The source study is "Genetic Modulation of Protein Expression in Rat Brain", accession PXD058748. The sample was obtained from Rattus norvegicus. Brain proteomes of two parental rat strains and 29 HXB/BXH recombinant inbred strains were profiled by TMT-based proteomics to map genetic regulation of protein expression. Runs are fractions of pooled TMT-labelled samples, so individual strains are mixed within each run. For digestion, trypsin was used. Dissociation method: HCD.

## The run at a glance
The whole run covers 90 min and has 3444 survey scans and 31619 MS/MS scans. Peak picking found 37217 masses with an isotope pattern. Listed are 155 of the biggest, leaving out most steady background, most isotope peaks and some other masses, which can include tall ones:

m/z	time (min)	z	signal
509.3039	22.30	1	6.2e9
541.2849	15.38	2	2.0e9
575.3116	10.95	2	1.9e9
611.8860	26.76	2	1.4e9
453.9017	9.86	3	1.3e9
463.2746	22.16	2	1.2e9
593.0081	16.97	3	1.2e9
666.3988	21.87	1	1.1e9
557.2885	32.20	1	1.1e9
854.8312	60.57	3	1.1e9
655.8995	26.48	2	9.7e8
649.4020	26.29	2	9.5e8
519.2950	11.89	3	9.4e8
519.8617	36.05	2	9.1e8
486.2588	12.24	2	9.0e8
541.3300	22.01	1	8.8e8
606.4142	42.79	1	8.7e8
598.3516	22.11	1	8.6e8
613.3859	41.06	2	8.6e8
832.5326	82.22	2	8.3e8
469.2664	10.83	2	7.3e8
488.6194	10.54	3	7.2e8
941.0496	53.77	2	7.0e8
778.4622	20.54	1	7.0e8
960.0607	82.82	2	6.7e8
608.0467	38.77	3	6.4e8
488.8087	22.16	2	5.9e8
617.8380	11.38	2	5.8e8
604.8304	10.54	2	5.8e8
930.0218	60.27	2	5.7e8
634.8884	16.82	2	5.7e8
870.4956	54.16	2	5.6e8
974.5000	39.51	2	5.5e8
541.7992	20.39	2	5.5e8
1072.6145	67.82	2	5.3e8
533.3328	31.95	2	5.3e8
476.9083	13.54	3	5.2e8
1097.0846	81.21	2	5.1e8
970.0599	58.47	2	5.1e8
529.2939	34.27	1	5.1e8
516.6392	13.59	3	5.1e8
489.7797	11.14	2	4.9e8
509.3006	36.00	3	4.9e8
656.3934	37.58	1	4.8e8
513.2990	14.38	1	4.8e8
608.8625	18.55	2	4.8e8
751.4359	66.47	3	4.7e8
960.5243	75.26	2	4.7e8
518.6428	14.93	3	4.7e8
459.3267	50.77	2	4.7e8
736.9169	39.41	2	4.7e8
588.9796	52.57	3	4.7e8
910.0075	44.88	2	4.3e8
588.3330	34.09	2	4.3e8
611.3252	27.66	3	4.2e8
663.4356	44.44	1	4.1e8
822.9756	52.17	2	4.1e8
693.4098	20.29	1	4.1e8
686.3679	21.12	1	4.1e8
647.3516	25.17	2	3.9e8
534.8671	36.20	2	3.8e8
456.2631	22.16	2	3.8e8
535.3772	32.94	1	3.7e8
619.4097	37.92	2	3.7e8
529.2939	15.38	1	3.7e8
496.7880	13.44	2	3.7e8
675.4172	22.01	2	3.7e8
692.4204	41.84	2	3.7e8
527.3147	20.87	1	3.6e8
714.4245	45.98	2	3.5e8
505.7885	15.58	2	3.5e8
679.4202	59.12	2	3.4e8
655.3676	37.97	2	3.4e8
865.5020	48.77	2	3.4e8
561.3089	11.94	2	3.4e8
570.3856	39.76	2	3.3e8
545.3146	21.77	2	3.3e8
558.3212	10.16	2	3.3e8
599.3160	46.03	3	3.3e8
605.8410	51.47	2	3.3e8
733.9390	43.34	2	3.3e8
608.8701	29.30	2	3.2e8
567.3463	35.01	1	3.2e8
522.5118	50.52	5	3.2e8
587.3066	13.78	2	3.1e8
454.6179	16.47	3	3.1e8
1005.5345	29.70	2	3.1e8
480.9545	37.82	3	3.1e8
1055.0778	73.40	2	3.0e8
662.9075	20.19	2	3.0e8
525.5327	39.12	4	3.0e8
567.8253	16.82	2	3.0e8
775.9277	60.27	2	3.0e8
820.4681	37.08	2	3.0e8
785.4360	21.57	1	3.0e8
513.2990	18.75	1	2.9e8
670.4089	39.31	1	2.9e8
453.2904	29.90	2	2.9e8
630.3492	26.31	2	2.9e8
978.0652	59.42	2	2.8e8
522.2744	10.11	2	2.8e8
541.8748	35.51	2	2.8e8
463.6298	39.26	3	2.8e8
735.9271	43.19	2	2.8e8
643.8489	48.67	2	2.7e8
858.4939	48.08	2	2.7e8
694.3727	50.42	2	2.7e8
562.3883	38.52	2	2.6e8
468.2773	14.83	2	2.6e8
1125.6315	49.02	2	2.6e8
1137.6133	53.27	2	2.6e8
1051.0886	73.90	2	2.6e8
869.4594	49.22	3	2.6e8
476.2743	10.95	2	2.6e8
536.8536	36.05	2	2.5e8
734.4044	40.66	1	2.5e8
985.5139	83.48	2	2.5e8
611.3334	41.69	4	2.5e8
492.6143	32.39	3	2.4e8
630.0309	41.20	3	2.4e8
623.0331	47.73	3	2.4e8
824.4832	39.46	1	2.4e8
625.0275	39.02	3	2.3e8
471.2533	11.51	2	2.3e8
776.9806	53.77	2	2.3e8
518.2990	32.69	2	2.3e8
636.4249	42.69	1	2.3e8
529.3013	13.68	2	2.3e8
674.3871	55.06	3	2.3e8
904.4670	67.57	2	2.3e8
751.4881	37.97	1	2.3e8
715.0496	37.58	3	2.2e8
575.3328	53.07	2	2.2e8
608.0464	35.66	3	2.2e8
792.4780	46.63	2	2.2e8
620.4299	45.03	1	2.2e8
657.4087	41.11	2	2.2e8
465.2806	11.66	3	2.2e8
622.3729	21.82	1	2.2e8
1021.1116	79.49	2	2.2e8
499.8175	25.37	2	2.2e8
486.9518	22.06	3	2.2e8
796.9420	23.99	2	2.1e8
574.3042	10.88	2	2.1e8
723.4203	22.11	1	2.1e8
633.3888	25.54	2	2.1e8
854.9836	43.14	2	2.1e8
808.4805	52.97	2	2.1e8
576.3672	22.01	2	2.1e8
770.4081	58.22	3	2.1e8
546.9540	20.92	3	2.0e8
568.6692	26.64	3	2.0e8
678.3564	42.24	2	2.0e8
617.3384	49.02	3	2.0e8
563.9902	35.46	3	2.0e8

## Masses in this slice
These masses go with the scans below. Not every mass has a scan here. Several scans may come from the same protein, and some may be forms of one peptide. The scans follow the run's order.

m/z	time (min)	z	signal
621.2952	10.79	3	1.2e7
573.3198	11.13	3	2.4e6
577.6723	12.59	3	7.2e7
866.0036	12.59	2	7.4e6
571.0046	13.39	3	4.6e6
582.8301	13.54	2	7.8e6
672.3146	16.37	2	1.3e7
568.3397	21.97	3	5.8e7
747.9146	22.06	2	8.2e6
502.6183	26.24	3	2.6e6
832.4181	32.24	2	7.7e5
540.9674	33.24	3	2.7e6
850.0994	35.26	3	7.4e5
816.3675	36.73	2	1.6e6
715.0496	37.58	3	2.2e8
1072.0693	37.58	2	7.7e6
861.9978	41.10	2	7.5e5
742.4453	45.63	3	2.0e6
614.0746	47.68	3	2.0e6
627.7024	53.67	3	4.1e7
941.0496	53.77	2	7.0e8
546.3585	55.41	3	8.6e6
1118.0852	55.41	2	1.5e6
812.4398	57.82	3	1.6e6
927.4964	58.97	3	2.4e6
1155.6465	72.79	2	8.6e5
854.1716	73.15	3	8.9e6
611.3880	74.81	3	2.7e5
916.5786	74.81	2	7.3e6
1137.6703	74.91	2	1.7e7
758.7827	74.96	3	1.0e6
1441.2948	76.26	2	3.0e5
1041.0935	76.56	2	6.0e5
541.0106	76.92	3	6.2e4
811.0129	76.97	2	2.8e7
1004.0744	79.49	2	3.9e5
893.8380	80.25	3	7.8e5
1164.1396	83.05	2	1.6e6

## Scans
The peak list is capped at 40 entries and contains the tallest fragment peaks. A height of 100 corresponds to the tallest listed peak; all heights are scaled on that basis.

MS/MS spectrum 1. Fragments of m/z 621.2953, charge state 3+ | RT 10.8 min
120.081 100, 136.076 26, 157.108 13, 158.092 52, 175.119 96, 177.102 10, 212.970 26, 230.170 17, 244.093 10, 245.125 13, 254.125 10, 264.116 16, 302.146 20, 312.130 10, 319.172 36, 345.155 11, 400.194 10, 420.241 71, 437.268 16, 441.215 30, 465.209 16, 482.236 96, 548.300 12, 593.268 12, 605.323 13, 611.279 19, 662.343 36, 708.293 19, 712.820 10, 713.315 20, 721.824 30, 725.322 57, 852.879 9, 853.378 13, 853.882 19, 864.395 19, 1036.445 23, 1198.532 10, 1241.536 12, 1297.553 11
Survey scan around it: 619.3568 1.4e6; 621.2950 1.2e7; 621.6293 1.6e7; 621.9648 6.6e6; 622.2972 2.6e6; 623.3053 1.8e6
Candidate: [+304.2071]-DQGGFGDRNEYGSR (firm)
Ions assigned:
imm F: 120.081
imm Y: 136.076
y1-18: 157.108
y1-17: 158.092
y1: 175.119
int(NE): 244.093
y2-17: 245.125
y3-17: 302.146
y3: 319.172
int(RNE): 400.194
b1: 420.241
y7^2: 441.215
y4-17: 465.209
y4: 482.236
b2: 548.300
y5-18: 593.268
b3: 605.323
y5: 611.279
b4: 662.343
y6-17: 708.293
y13-18^2: 712.820
y13-17^2: 713.315
y13^2: 721.824
y6: 725.322
y7-17: 864.395
y9-17: 1036.445
y12-17: 1297.553

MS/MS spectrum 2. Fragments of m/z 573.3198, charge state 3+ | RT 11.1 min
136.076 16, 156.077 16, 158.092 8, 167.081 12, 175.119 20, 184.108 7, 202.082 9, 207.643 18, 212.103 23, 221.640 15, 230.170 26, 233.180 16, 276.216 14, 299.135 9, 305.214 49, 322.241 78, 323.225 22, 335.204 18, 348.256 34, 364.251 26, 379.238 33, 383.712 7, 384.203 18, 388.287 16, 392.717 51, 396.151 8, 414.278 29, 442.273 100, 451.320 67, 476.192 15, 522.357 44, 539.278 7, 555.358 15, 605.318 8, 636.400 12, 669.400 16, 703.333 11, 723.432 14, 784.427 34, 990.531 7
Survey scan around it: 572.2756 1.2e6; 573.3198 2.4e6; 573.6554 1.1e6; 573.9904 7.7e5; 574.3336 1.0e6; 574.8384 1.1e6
Candidate: [+304.2071]-HLNDPNSNAK[+304.2071] (firm)
Ions assigned:
int(PN-28): 184.108
int(NS): 202.082
int(PN): 212.103
b1^2: 221.640
int(PNS): 299.135
intact tag: 305.214
b3^2: 335.204
b4-18^2: 383.712
b4-17^2: 384.203
b4^2: 392.717
a1: 414.278
b1: 442.273
y1: 451.320
y2: 522.357
b2: 555.358
y3: 636.400
b3: 669.400
y4: 723.432
b4: 784.427

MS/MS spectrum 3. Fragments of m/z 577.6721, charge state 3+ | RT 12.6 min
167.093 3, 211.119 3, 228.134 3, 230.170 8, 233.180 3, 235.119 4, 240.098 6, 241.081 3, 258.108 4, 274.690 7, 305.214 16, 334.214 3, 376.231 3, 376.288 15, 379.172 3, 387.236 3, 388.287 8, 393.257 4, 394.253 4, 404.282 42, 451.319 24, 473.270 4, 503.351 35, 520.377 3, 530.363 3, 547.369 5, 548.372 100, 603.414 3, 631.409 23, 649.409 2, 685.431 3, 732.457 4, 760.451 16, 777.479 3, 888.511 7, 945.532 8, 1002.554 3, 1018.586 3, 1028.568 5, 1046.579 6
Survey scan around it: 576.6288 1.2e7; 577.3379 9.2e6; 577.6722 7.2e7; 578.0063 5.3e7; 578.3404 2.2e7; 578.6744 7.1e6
Candidate: [+304.2071]-VVQEQGTHPK[+304.2071] (firm)
Ions assigned:
int(VQ): 228.134
int(HP): 235.119
int(QE-18): 240.098
int(QE): 258.108
y2^2: 274.690
intact tag: 305.214
a1: 376.288
b1: 404.282
y1: 451.319
b2: 503.351
y2-18: 530.363
y2: 548.372
a3: 603.414
b3: 631.409
y3: 685.431
a4: 732.457
b4: 760.451
b5: 888.511
b6: 945.532
a7: 1018.586
b7-18: 1028.568
b7: 1046.579

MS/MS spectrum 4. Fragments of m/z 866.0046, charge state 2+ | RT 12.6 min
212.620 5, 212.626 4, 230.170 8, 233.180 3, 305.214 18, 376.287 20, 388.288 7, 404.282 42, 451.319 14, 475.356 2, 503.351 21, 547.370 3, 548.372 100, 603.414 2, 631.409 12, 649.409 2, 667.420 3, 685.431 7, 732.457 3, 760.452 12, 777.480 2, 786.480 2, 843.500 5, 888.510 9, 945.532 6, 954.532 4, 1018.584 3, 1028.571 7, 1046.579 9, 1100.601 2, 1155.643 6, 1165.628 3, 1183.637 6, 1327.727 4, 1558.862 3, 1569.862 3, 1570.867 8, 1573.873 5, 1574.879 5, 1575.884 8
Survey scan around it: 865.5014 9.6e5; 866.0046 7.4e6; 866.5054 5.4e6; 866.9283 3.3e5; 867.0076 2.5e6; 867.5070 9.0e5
Same neutral mass as scan 3, at another charge and at about the same time. Recurring here: scan 3's b3, b4, b5, b6, b7, y1, y2 and y3.
Candidate: [+304.2071]-VVQEQGTHPK[+304.2071] (firm)
Ions assigned:
intact tag: 305.214
a1: 376.287
b1: 404.282
y1: 451.319
a2: 475.356
b2: 503.351
y2: 548.372
a3: 603.414
b3: 631.409
y3-18: 667.420
y3: 685.431
a4: 732.457
b4: 760.452
y4: 786.480
y5: 843.500
b5: 888.510
b6: 945.532
y6-17: 954.532
a7: 1018.584
b7-18: 1028.571
b7: 1046.579
y7: 1100.601
a8: 1155.643
b8-18: 1165.628
b8: 1183.637
y9: 1327.727

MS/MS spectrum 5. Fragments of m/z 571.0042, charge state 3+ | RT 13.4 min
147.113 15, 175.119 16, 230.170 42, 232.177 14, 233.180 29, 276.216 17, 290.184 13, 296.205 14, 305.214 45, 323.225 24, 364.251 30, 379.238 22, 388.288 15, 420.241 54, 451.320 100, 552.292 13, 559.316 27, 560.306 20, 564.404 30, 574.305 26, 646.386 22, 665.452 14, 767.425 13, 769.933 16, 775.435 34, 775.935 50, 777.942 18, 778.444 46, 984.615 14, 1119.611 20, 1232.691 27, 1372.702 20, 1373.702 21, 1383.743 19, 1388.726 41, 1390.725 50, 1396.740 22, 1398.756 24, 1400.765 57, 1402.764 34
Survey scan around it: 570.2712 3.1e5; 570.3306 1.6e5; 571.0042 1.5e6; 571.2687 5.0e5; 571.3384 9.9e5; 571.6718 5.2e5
Candidate: [+304.2071]-DRPTTGNTLK[+304.2071] (good)
Ions assigned:
intact tag: 305.214
b1: 420.241
y1: 451.320
b2-17: 559.316
y2: 564.404
b8^2: 574.305
y9^2: 646.386
y3: 665.452

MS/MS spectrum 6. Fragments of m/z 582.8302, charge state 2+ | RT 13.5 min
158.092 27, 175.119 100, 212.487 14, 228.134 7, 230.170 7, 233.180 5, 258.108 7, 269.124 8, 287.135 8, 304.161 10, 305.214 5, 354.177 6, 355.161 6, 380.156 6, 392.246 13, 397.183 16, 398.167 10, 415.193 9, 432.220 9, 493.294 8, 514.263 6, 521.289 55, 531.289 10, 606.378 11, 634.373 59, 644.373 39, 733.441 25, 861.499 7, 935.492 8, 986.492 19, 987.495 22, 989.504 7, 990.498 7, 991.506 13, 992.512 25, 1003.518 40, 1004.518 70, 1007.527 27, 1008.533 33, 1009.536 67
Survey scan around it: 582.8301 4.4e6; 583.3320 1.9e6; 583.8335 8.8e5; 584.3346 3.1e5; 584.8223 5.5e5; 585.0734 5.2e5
Candidate: [+304.2071]-SEIVQER (firm)
Ions assigned:
y1-17: 158.092
y1: 175.119
int(VQ): 228.134
int(QE): 258.108
y2-17: 287.135
y2: 304.161
intact tag: 305.214
b1: 392.246
y3-17: 415.193
y3: 432.220
a2: 493.294
y4-17: 514.263
b2: 521.289
y4: 531.289
a3: 606.378
b3: 634.373
y5: 644.373
b4: 733.441
b5: 861.499

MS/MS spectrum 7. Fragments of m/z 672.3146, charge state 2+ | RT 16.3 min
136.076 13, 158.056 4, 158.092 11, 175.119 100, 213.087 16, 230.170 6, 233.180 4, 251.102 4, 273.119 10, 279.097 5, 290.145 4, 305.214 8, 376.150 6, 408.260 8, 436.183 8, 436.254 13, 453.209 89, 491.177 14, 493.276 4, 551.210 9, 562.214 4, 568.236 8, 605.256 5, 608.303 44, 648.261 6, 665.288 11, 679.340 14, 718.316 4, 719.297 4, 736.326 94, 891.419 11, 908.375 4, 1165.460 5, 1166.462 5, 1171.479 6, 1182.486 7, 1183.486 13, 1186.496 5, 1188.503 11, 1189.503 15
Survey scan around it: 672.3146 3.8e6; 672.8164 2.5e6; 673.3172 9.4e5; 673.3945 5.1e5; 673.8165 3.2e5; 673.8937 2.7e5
Candidate: [+304.2071]-MGDAPDYDR (firm)
Ions assigned:
imm Y: 136.076
y1-17: 158.092
y1: 175.119
int(PD): 213.087
int(DY-28): 251.102
y2-17: 273.119
int(DY): 279.097
y2: 290.145
intact tag: 305.214
int(PDY): 376.150
a1: 408.260
y3-17: 436.183
b1: 436.254
y3: 453.209
int(PDYD): 491.177
b2: 493.276
y4-17: 551.210
y4: 568.236
b3: 608.303
y5-17: 648.261
y5: 665.288
b4: 679.340
y6-18: 718.316
y6-17: 719.297
y6: 736.326
b6: 891.419
y8: 908.375

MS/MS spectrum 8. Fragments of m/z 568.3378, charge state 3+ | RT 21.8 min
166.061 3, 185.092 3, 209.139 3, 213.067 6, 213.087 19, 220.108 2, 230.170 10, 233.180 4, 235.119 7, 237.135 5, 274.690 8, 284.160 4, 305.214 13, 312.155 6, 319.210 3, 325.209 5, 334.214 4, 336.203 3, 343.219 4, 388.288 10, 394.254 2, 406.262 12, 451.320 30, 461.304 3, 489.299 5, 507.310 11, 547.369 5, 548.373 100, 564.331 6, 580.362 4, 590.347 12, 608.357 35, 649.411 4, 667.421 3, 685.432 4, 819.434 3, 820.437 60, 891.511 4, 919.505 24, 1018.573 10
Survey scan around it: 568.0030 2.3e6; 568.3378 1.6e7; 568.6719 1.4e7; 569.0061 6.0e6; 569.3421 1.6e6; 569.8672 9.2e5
Candidate: [+304.2071]-TTTPDVVHPK[+304.2071] (firm)
Ions assigned:
int(PD-28): 185.092
int(VH-28): 209.139
int(PD): 213.087
int(HP): 235.119
int(VH): 237.135
y2^2: 274.690
intact tag: 305.214
int(PDV): 312.155
int(VVH): 336.203
y3^2: 343.219
b1: 406.262
y1: 451.320
b2-18: 489.299
b2: 507.310
y2: 548.373
a3: 580.362
b3-18: 590.347
b3: 608.357
y3-18: 667.421
y3: 685.432
b5: 820.437
a6: 891.511
b6: 919.505
b7: 1018.573

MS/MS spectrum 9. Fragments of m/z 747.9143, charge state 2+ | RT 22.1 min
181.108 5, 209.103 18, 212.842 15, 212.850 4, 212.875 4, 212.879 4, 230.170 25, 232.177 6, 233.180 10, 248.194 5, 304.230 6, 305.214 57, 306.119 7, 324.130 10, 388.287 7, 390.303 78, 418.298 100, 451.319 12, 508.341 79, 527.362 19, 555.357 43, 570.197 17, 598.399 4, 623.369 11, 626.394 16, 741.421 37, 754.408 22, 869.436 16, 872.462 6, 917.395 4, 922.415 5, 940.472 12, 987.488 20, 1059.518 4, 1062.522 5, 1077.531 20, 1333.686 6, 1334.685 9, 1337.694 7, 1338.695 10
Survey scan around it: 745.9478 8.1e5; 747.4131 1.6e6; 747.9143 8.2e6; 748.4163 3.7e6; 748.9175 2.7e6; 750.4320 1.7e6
Candidate: [+304.2071]-IHADMDGK[+304.2071] (firm)
Ions assigned:
int(HA-28): 181.108
int(HA): 209.103
intact tag: 305.214
int(HAD): 324.130
a1: 390.303
b1: 418.298
y1: 451.319
y2: 508.341
a2: 527.362
b2: 555.357
a3: 598.399
y3: 623.369
b3: 626.394
b4: 741.421
y4: 754.408
y5: 869.436
b5: 872.462
y6: 940.472
b6: 987.488
y7-18: 1059.518
y7: 1077.531

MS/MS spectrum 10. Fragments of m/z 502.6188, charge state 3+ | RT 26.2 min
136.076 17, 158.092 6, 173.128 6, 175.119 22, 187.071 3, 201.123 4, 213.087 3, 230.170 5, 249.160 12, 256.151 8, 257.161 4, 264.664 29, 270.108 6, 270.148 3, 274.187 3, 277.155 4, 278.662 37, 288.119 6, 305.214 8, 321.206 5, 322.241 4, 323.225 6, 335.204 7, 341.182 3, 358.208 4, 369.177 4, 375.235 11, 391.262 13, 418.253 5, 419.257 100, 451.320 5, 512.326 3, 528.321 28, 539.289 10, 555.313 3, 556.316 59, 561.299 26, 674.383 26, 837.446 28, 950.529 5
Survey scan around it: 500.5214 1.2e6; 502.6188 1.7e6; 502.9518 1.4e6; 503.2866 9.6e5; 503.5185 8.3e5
Candidate: [+304.2071]-NHLYLGETVR (firm)
Ions assigned:
imm Y: 136.076
y1-17: 158.092
int(TV-28): 173.128
y1: 175.119
int(GE): 187.071
int(TV): 201.123
int(LY-28): 249.160
y2-17: 257.161
int(GET-18): 270.108
b2-17^2: 270.148
y2: 274.187
int(LY): 277.155
b2^2: 278.662
int(GET): 288.119
intact tag: 305.214
b3^2: 335.204
y3-17: 358.208
y3: 375.235
a1: 391.262
b1: 419.257
a2: 528.321
b2-17: 539.289
b2: 556.316
y5: 561.299
y6: 674.383
y7: 837.446
y8: 950.529

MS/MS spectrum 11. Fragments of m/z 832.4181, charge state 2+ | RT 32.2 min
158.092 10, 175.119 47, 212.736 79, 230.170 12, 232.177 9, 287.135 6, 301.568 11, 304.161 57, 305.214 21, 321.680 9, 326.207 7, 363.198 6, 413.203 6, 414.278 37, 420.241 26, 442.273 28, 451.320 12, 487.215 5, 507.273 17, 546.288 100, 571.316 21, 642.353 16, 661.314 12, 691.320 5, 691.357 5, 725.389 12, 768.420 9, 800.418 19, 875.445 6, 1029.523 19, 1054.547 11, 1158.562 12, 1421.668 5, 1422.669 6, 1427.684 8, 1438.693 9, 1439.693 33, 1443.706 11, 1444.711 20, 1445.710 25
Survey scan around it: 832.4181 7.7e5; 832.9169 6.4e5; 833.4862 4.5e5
Candidate: [+304.2071]-HEAM[+15.9949]ITDLEER (firm)
Ions assigned:
y1-17: 158.092
y1: 175.119
y2-17: 287.135
y2: 304.161
intact tag: 305.214
a1: 414.278
b1: 442.273
y4: 546.288
b2: 571.316
b3: 642.353
y5: 661.314
b4-64: 725.389
parent-64^2: 800.418
y7: 875.445
y9-64: 1029.523
b7-64: 1054.547
y10-64: 1158.562

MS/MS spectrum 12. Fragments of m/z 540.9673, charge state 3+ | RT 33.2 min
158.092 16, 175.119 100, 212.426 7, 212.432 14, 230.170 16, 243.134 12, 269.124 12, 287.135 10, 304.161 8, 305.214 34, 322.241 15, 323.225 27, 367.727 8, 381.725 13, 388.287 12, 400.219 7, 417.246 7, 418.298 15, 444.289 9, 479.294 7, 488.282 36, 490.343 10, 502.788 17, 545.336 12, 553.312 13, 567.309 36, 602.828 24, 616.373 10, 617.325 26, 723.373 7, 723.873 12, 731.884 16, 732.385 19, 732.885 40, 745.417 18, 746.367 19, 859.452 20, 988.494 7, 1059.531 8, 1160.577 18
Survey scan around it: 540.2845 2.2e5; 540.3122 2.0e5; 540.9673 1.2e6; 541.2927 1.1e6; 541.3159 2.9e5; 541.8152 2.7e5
Candidate: [+304.2071]-RTAELEEALER (firm)
Ions assigned:
y1-17: 158.092
y1: 175.119
int(EL): 243.134
y2-17: 287.135
y2: 304.161
intact tag: 305.214
b4^2: 381.725
y3-17: 400.219
y3: 417.246
y4: 488.282
b6^2: 502.788
b2-17: 545.336
b7^2: 567.309
b8^2: 602.828
b3-17: 616.373
y5: 617.325
b4-17: 745.417
y6: 746.367
y7: 859.452
y8: 988.494
y9: 1059.531
y10: 1160.577

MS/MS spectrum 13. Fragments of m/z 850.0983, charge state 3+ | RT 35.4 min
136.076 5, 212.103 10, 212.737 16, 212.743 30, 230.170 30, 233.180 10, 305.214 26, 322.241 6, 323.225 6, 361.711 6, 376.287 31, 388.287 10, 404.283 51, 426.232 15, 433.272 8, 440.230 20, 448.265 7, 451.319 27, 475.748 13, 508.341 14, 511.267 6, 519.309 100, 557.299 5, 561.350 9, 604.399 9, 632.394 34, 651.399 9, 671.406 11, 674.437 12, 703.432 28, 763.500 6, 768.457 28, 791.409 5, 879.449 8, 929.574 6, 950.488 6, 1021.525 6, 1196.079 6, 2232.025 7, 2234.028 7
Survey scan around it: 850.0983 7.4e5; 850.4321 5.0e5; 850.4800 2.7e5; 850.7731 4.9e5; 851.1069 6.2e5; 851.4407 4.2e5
Candidate: [+304.2071]-VEEEEERC[+57.0215]QYLQAEK[+304.2071] (good)
Ions assigned:
imm Y: 136.076
intact tag: 305.214
a1: 376.287
b1: 404.283
y1: 451.319
y3: 651.399
b4: 791.409
y11^2: 879.449

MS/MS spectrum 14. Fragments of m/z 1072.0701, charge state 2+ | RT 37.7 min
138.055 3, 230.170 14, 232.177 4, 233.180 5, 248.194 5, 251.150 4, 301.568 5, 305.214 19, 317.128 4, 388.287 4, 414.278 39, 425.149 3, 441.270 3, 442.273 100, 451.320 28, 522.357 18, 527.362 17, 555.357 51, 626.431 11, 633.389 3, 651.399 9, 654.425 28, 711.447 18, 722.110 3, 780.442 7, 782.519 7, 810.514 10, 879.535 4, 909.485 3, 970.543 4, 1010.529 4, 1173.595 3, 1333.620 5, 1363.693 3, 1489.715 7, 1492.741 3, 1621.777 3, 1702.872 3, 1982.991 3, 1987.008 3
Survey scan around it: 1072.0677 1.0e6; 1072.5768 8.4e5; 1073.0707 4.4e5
Candidate: [+304.2071]-HLVGVC[+57.0215]YTEEEAK[+304.2071] (firm)
Ions assigned:
intact tag: 305.214
int(GVC[+57.0215]): 317.128
a1: 414.278
int(C[+57.0215]YT): 425.149
b1: 442.273
y1: 451.320
y2: 522.357
a2: 527.362
b2: 555.357
a3: 626.431
y3-18: 633.389
y3: 651.399
b3: 654.425
b4: 711.447
y4: 780.442
a5: 782.519
b5: 810.514
y5: 909.485
b6: 970.543
y6: 1010.529
y7: 1173.595
y8: 1333.620
b9: 1363.693
y10: 1489.715
b10: 1492.741
b11: 1621.777

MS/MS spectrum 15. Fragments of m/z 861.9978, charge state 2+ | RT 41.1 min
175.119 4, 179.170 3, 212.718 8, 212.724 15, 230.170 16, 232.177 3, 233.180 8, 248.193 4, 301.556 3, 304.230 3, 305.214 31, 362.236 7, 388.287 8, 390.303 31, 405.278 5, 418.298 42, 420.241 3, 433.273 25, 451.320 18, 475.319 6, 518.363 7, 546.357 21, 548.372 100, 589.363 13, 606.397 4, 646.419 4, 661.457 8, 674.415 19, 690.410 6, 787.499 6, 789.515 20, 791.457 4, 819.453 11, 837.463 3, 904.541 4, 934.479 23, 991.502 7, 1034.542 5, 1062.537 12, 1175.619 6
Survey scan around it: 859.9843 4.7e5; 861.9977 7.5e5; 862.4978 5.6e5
Candidate: [+304.2071]-IGNTEDGALPK[+304.2071] (firm)
Ions assigned:
intact tag: 305.214
a1: 390.303
b1: 418.298
y1: 451.320
b2: 475.319
y2: 548.372
b3: 589.363
y3: 661.457
b4: 690.410
y5: 789.515
a5: 791.457
b5: 819.453
y6: 904.541
b6: 934.479
b7: 991.502
a8: 1034.542
b8: 1062.537
b9: 1175.619

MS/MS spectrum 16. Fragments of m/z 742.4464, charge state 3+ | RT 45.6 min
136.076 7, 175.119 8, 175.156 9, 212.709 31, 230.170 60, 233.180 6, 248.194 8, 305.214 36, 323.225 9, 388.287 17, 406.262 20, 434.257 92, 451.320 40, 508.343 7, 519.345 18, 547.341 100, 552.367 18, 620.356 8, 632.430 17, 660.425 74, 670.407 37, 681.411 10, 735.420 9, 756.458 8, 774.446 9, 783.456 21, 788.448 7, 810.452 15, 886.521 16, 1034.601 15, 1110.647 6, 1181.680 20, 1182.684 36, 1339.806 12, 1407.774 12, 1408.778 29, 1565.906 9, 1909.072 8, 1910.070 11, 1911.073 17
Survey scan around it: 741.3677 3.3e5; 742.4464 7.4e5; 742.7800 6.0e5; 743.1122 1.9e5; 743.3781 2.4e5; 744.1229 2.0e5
Candidate: [+304.2071]-ELLPEPK[+304.2071]EETK[+304.2071] (firm)
Ions assigned:
intact tag: 305.214
a1: 406.262
b1: 434.257
y1: 451.320
a2: 519.345
b2: 547.341
y2: 552.367
a3: 632.430
b3: 660.425
y6^2: 670.407
y3: 681.411
int(PEPK[+304.2071]): 756.458
y8-18^2: 774.446
y8^2: 783.456
int(EPK[+304.2071]E): 788.448
y4: 810.452
b5: 886.521
y6: 1339.806
y8: 1565.906

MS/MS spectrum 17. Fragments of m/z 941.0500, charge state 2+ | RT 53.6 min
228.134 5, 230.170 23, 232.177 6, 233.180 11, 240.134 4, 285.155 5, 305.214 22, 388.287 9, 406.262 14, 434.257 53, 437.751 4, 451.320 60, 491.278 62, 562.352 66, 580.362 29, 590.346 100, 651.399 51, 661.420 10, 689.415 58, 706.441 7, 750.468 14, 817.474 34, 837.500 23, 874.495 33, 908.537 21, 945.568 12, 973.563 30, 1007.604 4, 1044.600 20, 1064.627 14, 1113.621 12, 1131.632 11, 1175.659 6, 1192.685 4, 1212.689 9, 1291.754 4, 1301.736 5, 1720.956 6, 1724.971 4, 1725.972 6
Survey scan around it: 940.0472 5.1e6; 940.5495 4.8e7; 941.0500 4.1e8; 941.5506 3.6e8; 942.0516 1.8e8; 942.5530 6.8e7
Candidate: [+304.2071]-EGVVQGVASVAEK[+304.2071] (firm)
Ions assigned:
int(VQ): 228.134
int(VQG): 285.155
intact tag: 305.214
a1: 406.262
b1: 434.257
y1: 451.320
b2: 491.278
a3: 562.352
y2: 580.362
b3: 590.346
y3: 651.399
a4: 661.420
b4: 689.415
y4: 750.468
b5: 817.474
y5: 837.500
b6: 874.495
y6: 908.537
a7: 945.568
b7: 973.563
y7: 1007.604
b8: 1044.600
y8: 1064.627
b9-18: 1113.621
b9: 1131.632
y9-17: 1175.659
y9: 1192.685
b10-18: 1212.689
y10: 1291.754
b11: 1301.736

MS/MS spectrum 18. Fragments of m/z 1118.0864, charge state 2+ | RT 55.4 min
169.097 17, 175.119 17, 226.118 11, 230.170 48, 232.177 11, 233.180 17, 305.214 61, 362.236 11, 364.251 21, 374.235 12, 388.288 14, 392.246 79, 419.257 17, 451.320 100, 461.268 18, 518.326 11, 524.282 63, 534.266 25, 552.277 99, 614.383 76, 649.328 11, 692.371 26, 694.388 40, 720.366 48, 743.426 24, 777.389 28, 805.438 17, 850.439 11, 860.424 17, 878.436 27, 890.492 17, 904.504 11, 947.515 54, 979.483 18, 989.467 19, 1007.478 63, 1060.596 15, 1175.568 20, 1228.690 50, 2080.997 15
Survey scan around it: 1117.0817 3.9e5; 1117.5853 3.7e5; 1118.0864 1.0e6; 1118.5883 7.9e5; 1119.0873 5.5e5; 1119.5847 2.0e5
Candidate: [+304.2071]-SC[+57.0215]PAGTEPALGFEYK[+304.2071] (firm)
Ions assigned:
int(PA): 169.097
int(PAG): 226.118
intact tag: 305.214
a1: 364.251
b1: 392.246
y1: 451.320
a2: 524.282
b2-18: 534.266
b2: 552.277
y2: 614.383
b3: 649.328
a4: 692.371
b4: 720.366
y3: 743.426
b5: 777.389
a6: 850.439
b6-18: 860.424
b6: 878.436
y4: 890.492
y5: 947.515
a7: 979.483
b7-18: 989.467
b7: 1007.478
y6: 1060.596
b9: 1175.568
y8: 1228.690
Probable co-eluting peptide: [+304.2071]-GGVSAEVYTEEDAVSYVR/2 at m/z 1118.06, with y1 175.119, b2 419.257, b3 518.326, y6 694.388, b6 805.438, b7 904.504

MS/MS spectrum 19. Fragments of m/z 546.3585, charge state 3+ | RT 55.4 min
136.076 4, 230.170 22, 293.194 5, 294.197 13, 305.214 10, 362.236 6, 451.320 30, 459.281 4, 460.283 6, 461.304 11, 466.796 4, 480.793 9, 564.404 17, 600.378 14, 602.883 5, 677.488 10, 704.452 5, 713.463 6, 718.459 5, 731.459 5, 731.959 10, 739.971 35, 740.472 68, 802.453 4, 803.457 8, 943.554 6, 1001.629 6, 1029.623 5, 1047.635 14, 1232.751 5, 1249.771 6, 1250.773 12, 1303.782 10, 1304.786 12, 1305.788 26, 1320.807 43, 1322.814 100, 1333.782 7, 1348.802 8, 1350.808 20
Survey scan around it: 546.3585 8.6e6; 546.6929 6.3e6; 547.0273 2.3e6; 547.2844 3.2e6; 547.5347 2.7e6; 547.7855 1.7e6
Candidate: [+304.2071]-GVRLTELLK[+304.2071] (firm)
Ions assigned:
intact tag: 305.214
b1: 362.236
y1: 451.320
b2: 461.304
b6^2: 480.793
y2: 564.404
b3-17: 600.378
y3: 677.488
b4-17: 713.463
b6-17: 943.554

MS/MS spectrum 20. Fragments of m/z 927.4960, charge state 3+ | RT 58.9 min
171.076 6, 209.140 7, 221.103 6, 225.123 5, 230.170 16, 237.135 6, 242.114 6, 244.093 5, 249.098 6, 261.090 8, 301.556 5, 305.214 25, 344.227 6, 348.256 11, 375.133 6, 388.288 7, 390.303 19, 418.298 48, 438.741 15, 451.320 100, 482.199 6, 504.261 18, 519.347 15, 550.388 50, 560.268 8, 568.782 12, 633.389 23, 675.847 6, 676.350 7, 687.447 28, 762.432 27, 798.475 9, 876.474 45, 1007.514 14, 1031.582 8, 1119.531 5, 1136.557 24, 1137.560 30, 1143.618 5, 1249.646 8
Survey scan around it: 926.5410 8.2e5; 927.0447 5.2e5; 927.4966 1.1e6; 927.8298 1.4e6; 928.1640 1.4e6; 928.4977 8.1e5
Candidate: [+304.2071]-LTNENMEITSALQSEQHVK[+304.2071] (firm)
Ions assigned:
int(HV-28): 209.140
int(HV): 237.135
int(NE): 244.093
int(ME): 261.090
intact tag: 305.214
y3^2: 344.227
int(ENM): 375.133
a1: 390.303
b1: 418.298
y1: 451.320
int(SEQH): 482.199
b2: 519.347
y2: 550.388
b3: 633.389
y3: 687.447
b4: 762.432
y4-17: 798.475
b5: 876.474
b6: 1007.514
y6: 1031.582
b7-17: 1119.531
b7: 1136.557
b7 M+1: 1137.560
b8: 1249.646

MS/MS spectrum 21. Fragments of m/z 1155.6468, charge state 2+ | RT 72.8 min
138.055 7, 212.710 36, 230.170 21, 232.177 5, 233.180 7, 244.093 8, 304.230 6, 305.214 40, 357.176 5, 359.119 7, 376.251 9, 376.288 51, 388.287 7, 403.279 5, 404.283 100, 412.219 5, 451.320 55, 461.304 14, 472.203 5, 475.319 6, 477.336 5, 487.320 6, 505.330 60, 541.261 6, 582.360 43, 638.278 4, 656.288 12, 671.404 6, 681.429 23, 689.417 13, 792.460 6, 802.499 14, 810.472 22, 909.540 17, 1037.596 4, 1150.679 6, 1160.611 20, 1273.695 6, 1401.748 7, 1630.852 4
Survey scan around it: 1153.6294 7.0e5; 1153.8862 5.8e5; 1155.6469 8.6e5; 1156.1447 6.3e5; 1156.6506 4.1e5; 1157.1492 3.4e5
Candidate: [+304.2071]-VTPSLNEDLQVEVMK[+304.2071] (firm)
Ions assigned:
int(NE): 244.093
intact tag: 305.214
int(LNE): 357.176
int(NED): 359.119
a1: 376.288
b1: 404.283
int(PSLN): 412.219
y1: 451.320
int(LNED): 472.203
a2: 477.336
b2-18: 487.320
b2: 505.330
int(PSLNE): 541.261
y2: 582.360
int(PSLNED): 656.288
b4-18: 671.404
y3: 681.429
b4: 689.417
y4-18: 792.460
b5: 802.499
y4: 810.472
y5: 909.540
y6: 1037.596
y7: 1150.679
b8: 1160.611
b9: 1273.695
b10: 1401.748

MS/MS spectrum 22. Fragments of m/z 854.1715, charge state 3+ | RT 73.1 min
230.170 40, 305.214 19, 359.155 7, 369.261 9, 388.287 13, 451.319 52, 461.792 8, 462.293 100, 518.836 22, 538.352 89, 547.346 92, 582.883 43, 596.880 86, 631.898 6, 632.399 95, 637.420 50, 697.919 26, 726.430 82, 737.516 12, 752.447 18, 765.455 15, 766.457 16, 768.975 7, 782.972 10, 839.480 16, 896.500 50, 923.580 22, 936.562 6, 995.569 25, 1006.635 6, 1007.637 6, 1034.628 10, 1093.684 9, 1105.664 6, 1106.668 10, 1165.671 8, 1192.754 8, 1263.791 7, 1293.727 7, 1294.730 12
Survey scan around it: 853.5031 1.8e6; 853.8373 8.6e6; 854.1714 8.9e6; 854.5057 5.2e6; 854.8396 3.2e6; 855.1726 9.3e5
Candidate: [+304.2071]-K[+304.2071]ADIGVAMGIVGSDVSK[+304.2071] with an M+1 precursor (good)
Ions assigned:
intact tag: 305.214
int(VGSD): 359.155
b1^2: 369.261
y1: 451.319
b3^2: 462.293
b4^2: 518.836
y2: 538.352
b5^2: 547.346
b6^2: 596.880
b7^2: 632.399
y3: 637.420
b8^2: 697.919
b9^2: 726.430
b1: 737.516
y4: 752.447
b10^2: 782.972
y5: 839.480
y6: 896.500
b3: 923.580
y7: 995.569
b5: 1093.684
y9: 1165.671
b6: 1192.754
b7: 1263.791

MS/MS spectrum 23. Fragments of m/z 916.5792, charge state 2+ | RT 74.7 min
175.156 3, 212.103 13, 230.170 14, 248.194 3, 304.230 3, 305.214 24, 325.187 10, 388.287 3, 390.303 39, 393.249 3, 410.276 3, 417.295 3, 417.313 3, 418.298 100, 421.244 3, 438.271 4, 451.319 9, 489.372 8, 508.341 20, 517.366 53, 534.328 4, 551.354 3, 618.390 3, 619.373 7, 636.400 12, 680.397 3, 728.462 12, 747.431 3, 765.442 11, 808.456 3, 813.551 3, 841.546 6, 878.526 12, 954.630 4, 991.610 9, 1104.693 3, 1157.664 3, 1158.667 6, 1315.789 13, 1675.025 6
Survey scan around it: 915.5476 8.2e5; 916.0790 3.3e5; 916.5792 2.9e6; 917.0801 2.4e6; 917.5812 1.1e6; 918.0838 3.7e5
Candidate: [+304.2071]-IVPNILLEQGK[+304.2071] (firm)
Ions assigned:
int(PN): 212.103
intact tag: 305.214
int(PNI): 325.187
a1: 390.303
b1: 418.298
int(PNIL): 438.271
y1: 451.319
a2: 489.372
y2: 508.341
b2: 517.366
int(PNILL): 551.354
y3-18: 618.390
y3-17: 619.373
y3: 636.400
int(PNILLE): 680.397
b4: 728.462
y4-18: 747.431
y4: 765.442
a5: 813.551
b5: 841.546
y5: 878.526
b6: 954.630
y6: 991.610
y7: 1104.693
y9: 1315.789

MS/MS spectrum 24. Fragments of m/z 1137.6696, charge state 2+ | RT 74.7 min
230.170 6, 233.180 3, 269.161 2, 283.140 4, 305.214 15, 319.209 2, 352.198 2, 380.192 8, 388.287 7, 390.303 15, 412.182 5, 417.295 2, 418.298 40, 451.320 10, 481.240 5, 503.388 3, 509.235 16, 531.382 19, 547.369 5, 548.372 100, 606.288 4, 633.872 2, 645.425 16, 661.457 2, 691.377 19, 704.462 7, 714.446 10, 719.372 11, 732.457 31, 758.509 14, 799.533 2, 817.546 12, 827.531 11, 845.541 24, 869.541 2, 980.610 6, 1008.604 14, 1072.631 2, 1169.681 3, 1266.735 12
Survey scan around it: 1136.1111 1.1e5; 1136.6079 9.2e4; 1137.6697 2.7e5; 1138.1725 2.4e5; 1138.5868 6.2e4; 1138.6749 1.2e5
Candidate: [+304.2071]-LINSLYPPGQEPIPK[+304.2071] (firm)
Ions assigned:
int(PGQ): 283.140
intact tag: 305.214
int(PPGQ): 380.192
a1: 390.303
int(PGQE): 412.182
b1: 418.298
y1: 451.320
a2: 503.388
int(PPGQE): 509.235
b2: 531.382
y2: 548.372
int(PPGQEP): 606.288
y9^2: 633.872
b3: 645.425
y3: 661.457
a4: 704.462
b4-18: 714.446
b4: 732.457
y4: 758.509
a5: 817.546
b5-18: 827.531
b5: 845.541
y5-18: 869.541
a6: 980.610
b6: 1008.604
y7: 1072.631
y8: 1169.681
y9: 1266.735

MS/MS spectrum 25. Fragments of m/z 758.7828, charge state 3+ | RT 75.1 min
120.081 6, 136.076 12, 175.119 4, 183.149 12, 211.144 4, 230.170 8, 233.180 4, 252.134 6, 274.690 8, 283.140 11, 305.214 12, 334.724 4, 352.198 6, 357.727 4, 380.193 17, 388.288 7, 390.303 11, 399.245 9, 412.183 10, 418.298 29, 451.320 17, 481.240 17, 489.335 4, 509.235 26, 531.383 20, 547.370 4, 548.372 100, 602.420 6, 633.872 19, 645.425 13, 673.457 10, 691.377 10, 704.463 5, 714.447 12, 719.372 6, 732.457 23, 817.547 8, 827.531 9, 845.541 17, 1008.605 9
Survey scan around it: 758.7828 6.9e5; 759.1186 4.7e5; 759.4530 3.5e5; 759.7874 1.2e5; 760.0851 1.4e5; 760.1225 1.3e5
Same neutral mass as scan 24, in a different charge state and at about the same time. Shared peaks include scan 24's b2, b3, b4, b5, b6, y1, y2 and y9^2.
Candidate: [+304.2071]-LINSLYPPGQEPIPK[+304.2071] (firm)
Ions assigned:
imm Y: 136.076
int(PI-28): 183.149
int(PI): 211.144
int(PPG): 252.134
y2^2: 274.690
int(PGQ): 283.140
intact tag: 305.214
int(PPGQ): 380.193
a1: 390.303
int(PGQE): 412.183
b1: 418.298
y1: 451.320
int(PPGQE): 509.235
b2: 531.383
y2: 548.372
y9^2: 633.872
b3: 645.425
a4: 704.463
b4-18: 714.447
b4: 732.457
a5: 817.547
b5-18: 827.531
b5: 845.541
b6: 1008.605

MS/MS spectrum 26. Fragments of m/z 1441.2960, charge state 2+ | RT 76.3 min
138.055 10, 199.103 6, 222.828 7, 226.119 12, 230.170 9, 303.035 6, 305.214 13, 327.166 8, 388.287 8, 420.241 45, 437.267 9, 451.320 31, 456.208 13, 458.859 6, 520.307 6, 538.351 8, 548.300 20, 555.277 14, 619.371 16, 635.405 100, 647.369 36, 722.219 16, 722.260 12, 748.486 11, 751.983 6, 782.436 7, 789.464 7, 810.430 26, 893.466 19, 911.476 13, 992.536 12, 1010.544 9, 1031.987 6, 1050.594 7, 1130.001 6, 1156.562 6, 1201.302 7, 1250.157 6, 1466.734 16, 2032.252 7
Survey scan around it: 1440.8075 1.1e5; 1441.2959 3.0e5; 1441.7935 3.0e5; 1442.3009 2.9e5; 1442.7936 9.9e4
Candidate: [+304.2071]-DQVYTVNLNDIPQTEVIPSK[+304.2071] (firm)
Ions assigned:
int(PQ): 226.119
intact tag: 305.214
int(PQT): 327.166
b1: 420.241
y1: 451.320
int(PQTE): 456.208
a2: 520.307
y2: 538.351
b2: 548.300
int(PQTEV): 555.277
a3: 619.371
y3: 635.405
b3: 647.369
y4: 748.486
a4: 782.436
b4: 810.430
b5-18: 893.466
b5: 911.476
b6-18: 992.536
b6: 1010.544
b10: 1466.734

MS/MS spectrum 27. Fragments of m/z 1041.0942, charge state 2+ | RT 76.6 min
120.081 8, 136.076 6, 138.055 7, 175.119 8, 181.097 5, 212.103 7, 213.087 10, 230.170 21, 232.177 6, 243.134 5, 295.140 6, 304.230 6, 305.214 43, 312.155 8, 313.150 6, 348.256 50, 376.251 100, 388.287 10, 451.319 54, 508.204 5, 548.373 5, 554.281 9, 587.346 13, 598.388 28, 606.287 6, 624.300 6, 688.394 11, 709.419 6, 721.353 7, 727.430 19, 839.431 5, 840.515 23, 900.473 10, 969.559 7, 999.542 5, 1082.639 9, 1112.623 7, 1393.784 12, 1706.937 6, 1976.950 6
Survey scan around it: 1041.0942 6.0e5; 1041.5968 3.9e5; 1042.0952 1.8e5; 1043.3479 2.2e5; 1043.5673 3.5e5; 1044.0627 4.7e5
Candidate: [+304.2071]-APNTPDVLEIEFK[+304.2071] (firm)
Ions assigned:
imm F: 120.081
int(PN): 212.103
int(PD): 213.087
int(LE): 243.134
int(PNT-18): 295.140
intact tag: 305.214
int(PDV): 312.155
int(PNT): 313.150
a1: 348.256
b1: 376.251
y1: 451.319
int(PDVLE): 554.281
b3: 587.346
y2: 598.388
int(PNTPDV): 624.300
b4: 688.394
y3-18: 709.419
y3: 727.430
y4: 840.515
b6: 900.473
y5: 969.559
b7: 999.542
y6: 1082.639
b8: 1112.623
y9: 1393.784

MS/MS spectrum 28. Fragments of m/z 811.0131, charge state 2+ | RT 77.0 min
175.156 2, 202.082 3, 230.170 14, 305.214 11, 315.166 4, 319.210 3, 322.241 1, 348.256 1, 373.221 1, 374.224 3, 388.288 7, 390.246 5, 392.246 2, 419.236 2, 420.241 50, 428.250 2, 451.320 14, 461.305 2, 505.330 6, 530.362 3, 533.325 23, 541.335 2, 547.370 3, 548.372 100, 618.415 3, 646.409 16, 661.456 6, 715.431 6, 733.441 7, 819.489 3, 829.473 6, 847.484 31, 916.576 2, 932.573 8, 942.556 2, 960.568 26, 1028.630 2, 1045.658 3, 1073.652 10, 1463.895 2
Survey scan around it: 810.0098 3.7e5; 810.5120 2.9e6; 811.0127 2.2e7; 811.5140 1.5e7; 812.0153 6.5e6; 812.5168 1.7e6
Candidate: [+304.2071]-DILSNLIPK[+304.2071] (firm)
Ions assigned:
int(SN): 202.082
intact tag: 305.214
int(LSN): 315.166
a1: 392.246
b1: 420.241
int(ILSN): 428.250
y1: 451.320
a2: 505.330
y2-18: 530.362
b2: 533.325
y2: 548.372
a3: 618.415
b3: 646.409
y3: 661.456
b4-18: 715.431
b4: 733.441
a5: 819.489
b5-18: 829.473
b5: 847.484
a6: 932.573
b6-18: 942.556
b6: 960.568
a7: 1045.658
b7: 1073.652

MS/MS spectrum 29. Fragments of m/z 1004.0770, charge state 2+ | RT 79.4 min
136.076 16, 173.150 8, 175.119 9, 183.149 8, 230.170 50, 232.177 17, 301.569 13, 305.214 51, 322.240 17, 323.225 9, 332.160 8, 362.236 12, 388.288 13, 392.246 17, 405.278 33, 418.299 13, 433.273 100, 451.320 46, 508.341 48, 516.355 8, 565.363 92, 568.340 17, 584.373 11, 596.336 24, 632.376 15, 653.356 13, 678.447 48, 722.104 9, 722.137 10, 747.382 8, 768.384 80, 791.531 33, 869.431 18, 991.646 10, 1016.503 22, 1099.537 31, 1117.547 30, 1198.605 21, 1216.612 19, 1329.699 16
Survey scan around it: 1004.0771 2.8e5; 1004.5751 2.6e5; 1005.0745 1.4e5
Candidate: [+304.2071]-QYGDTFTVLLGGK[+304.2071] (firm)
Ions assigned:
imm Y: 136.076
intact tag: 305.214
a1: 405.278
b1: 433.273
y1: 451.320
y2: 508.341
y3: 565.363
a2: 568.340
b2: 596.336
b3: 653.356
y4: 678.447
b4: 768.384
y5: 791.531
b5: 869.431
y7: 991.646
b6: 1016.503
b7-18: 1099.537
b7: 1117.547
b8-18: 1198.605
b8: 1216.612
b9: 1329.699

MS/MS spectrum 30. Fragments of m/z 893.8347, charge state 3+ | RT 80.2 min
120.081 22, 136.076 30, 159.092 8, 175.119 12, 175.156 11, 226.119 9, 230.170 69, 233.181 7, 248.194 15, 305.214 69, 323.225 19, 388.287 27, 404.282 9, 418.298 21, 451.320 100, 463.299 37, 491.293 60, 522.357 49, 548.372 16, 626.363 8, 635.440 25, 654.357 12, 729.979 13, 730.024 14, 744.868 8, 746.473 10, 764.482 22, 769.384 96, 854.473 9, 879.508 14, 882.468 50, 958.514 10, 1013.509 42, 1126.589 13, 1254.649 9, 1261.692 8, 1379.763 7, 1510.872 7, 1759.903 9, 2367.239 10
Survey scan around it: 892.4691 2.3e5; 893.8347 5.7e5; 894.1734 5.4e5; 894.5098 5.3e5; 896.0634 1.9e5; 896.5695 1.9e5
Candidate: [+304.2071]-WYDLMIQNK[+304.2071]DELAK[+304.2071] (firm)
Ions assigned:
imm Y: 136.076
imm W: 159.092
intact tag: 305.214
y1: 451.320
a1: 463.299
b1: 491.293
y2: 522.357
a2: 626.363
y3: 635.440
b2: 654.357
y4-18: 746.473
y4: 764.482
b3: 769.384
a4: 854.473
y5: 879.508
b4: 882.468
b10^2: 958.514
b5: 1013.509
b6: 1126.589
b7: 1254.649

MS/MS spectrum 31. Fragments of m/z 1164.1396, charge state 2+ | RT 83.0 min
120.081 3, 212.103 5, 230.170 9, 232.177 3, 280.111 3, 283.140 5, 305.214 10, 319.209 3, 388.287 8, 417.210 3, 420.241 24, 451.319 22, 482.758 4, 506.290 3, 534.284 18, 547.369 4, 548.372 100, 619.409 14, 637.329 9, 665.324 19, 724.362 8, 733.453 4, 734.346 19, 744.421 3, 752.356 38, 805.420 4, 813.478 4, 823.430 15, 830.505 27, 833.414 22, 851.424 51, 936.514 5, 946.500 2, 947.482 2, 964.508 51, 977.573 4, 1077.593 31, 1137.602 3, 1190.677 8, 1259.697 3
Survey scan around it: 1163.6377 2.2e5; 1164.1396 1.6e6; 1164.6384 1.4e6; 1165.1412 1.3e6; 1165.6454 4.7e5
Candidate: [+304.2071]-DNMSVILIC[+57.0215]FPNAPK[+304.2071] (firm)
Ions assigned:
imm F: 120.081
int(PN): 212.103
int(PNA): 283.140
intact tag: 305.214
b1: 420.241
y1: 451.319
a2: 506.290
b2: 534.284
y2: 548.372
y3: 619.409
a3: 637.329
b3: 665.324
a4: 724.362
y4: 733.453
b4-18: 734.346
b4: 752.356
y5-17: 813.478
a5: 823.430
y5: 830.505
b5-18: 833.414
b5: 851.424
a6: 936.514
b6-18: 946.500
b6-17: 947.482
b6: 964.508
y6: 977.573
b7: 1077.593
y7: 1137.602
b8: 1190.677

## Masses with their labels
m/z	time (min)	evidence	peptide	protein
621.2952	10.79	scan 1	[+304.2071]-DQGGFGDRNEYGSR	Khsrp
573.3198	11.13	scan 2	[+304.2071]-HLNDPNSNAK[+304.2071]	Sema6d
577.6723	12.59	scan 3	[+304.2071]-VVQEQGTHPK[+304.2071]	Myh9
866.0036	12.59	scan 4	[+304.2071]-VVQEQGTHPK[+304.2071]	Myh9
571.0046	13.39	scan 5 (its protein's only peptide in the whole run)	[+304.2071]-DRPTTGNTLK[+304.2071]	Micu1 (rests on one peptide)
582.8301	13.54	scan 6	[+304.2071]-SEIVQER	Cyp7b1
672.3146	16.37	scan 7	[+304.2071]-MGDAPDYDR	Gstm1 (or a close relative)
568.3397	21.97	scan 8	[+304.2071]-TTTPDVVHPK[+304.2071]	Oxr1
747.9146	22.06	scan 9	[+304.2071]-IHADMDGK[+304.2071]	Psd3
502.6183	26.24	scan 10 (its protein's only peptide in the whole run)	[+304.2071]-NHLYLGETVR	Trappc14 (rests on one peptide)
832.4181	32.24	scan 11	[+304.2071]-HEAM[+15.9949]ITDLEER	Myh9
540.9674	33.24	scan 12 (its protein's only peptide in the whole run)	[+304.2071]-RTAELEEALER	Ppfia3 (rests on one peptide)
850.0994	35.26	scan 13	[+304.2071]-VEEEEERC[+57.0215]QYLQAEK[+304.2071]	Myh9
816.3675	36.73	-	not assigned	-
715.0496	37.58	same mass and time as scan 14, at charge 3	[+304.2071]-HLVGVC[+57.0215]YTEEEAK[+304.2071]	Cyc1
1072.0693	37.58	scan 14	[+304.2071]-HLVGVC[+57.0215]YTEEEAK[+304.2071]	Cyc1
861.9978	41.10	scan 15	[+304.2071]-IGNTEDGALPK[+304.2071]	Ube2o
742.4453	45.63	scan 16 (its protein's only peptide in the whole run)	[+304.2071]-ELLPEPK[+304.2071]EETK[+304.2071]	Apool (rests on one peptide)
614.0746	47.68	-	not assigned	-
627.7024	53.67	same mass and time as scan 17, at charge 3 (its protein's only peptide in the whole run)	[+304.2071]-EGVVQGVASVAEK[+304.2071]	Sncb (rests on one peptide)
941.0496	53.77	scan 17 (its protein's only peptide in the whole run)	[+304.2071]-EGVVQGVASVAEK[+304.2071]	Sncb (rests on one peptide)
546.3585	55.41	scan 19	[+304.2071]-GVRLTELLK[+304.2071]	Atp5f1a
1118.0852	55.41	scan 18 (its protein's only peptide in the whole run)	[+304.2071]-SC[+57.0215]PAGTEPALGFEYK[+304.2071]	Elapor2 (rests on one peptide)
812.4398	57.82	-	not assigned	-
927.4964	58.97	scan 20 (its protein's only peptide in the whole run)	[+304.2071]-LTNENMEITSALQSEQHVK[+304.2071]	Golga2 (rests on one peptide)
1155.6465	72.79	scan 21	[+304.2071]-VTPSLNEDLQVEVMK[+304.2071]	Arfgef3
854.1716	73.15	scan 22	[+304.2071]-K[+304.2071]ADIGVAMGIVGSDVSK[+304.2071] with an M+1 precursor	Atp1a1
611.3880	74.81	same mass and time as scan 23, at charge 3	[+304.2071]-IVPNILLEQGK[+304.2071]	Cs
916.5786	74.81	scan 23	[+304.2071]-IVPNILLEQGK[+304.2071]	Cs
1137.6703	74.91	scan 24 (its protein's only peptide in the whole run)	[+304.2071]-LINSLYPPGQEPIPK[+304.2071]	Tagln3 (rests on one peptide)
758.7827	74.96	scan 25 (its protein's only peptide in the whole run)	[+304.2071]-LINSLYPPGQEPIPK[+304.2071]	Tagln3 (rests on one peptide)
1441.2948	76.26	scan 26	[+304.2071]-DQVYTVNLNDIPQTEVIPSK[+304.2071]	Sema6d
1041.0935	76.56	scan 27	[+304.2071]-APNTPDVLEIEFK[+304.2071]	Ass1
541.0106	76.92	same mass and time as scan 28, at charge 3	[+304.2071]-DILSNLIPK[+304.2071]	Cs
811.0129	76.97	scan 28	[+304.2071]-DILSNLIPK[+304.2071]	Cs
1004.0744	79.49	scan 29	[+304.2071]-QYGDTFTVLLGGK[+304.2071]	Cyp7b1
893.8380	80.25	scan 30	[+304.2071]-WYDLMIQNK[+304.2071]DELAK[+304.2071]	Aldh5a1
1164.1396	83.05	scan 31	[+304.2071]-DNMSVILIC[+57.0215]FPNAPK[+304.2071]	Ppm1a

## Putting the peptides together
- Scans 2 and 26: 2 peptides of Semaphorin 6D (Sema6d, A0A0G2JZC4). These scans cover residues 75-94 and 881-890 of its 1069 residues.
- Scans 3, 4, 11 and 13: 3 peptides of Myosin-9 (Myh9, Q62812). These scans cover residues 546-555, 924-938 and 1025-1035 of its 1961 residues.
- Scans 6 and 29: 2 peptides of 25/26-hydroxycholesterol 7alpha-hydroxylase (Cyp7b1, A6IHA6). These scans cover residues 74-86 and 259-265 of its 507 residues.
- Scans 23 and 28: 2 peptides of Citrate synthase, mitochondrial (Cs, Q8VHF5). These scans cover residues 35-43 and 383-393 of its 466 residues.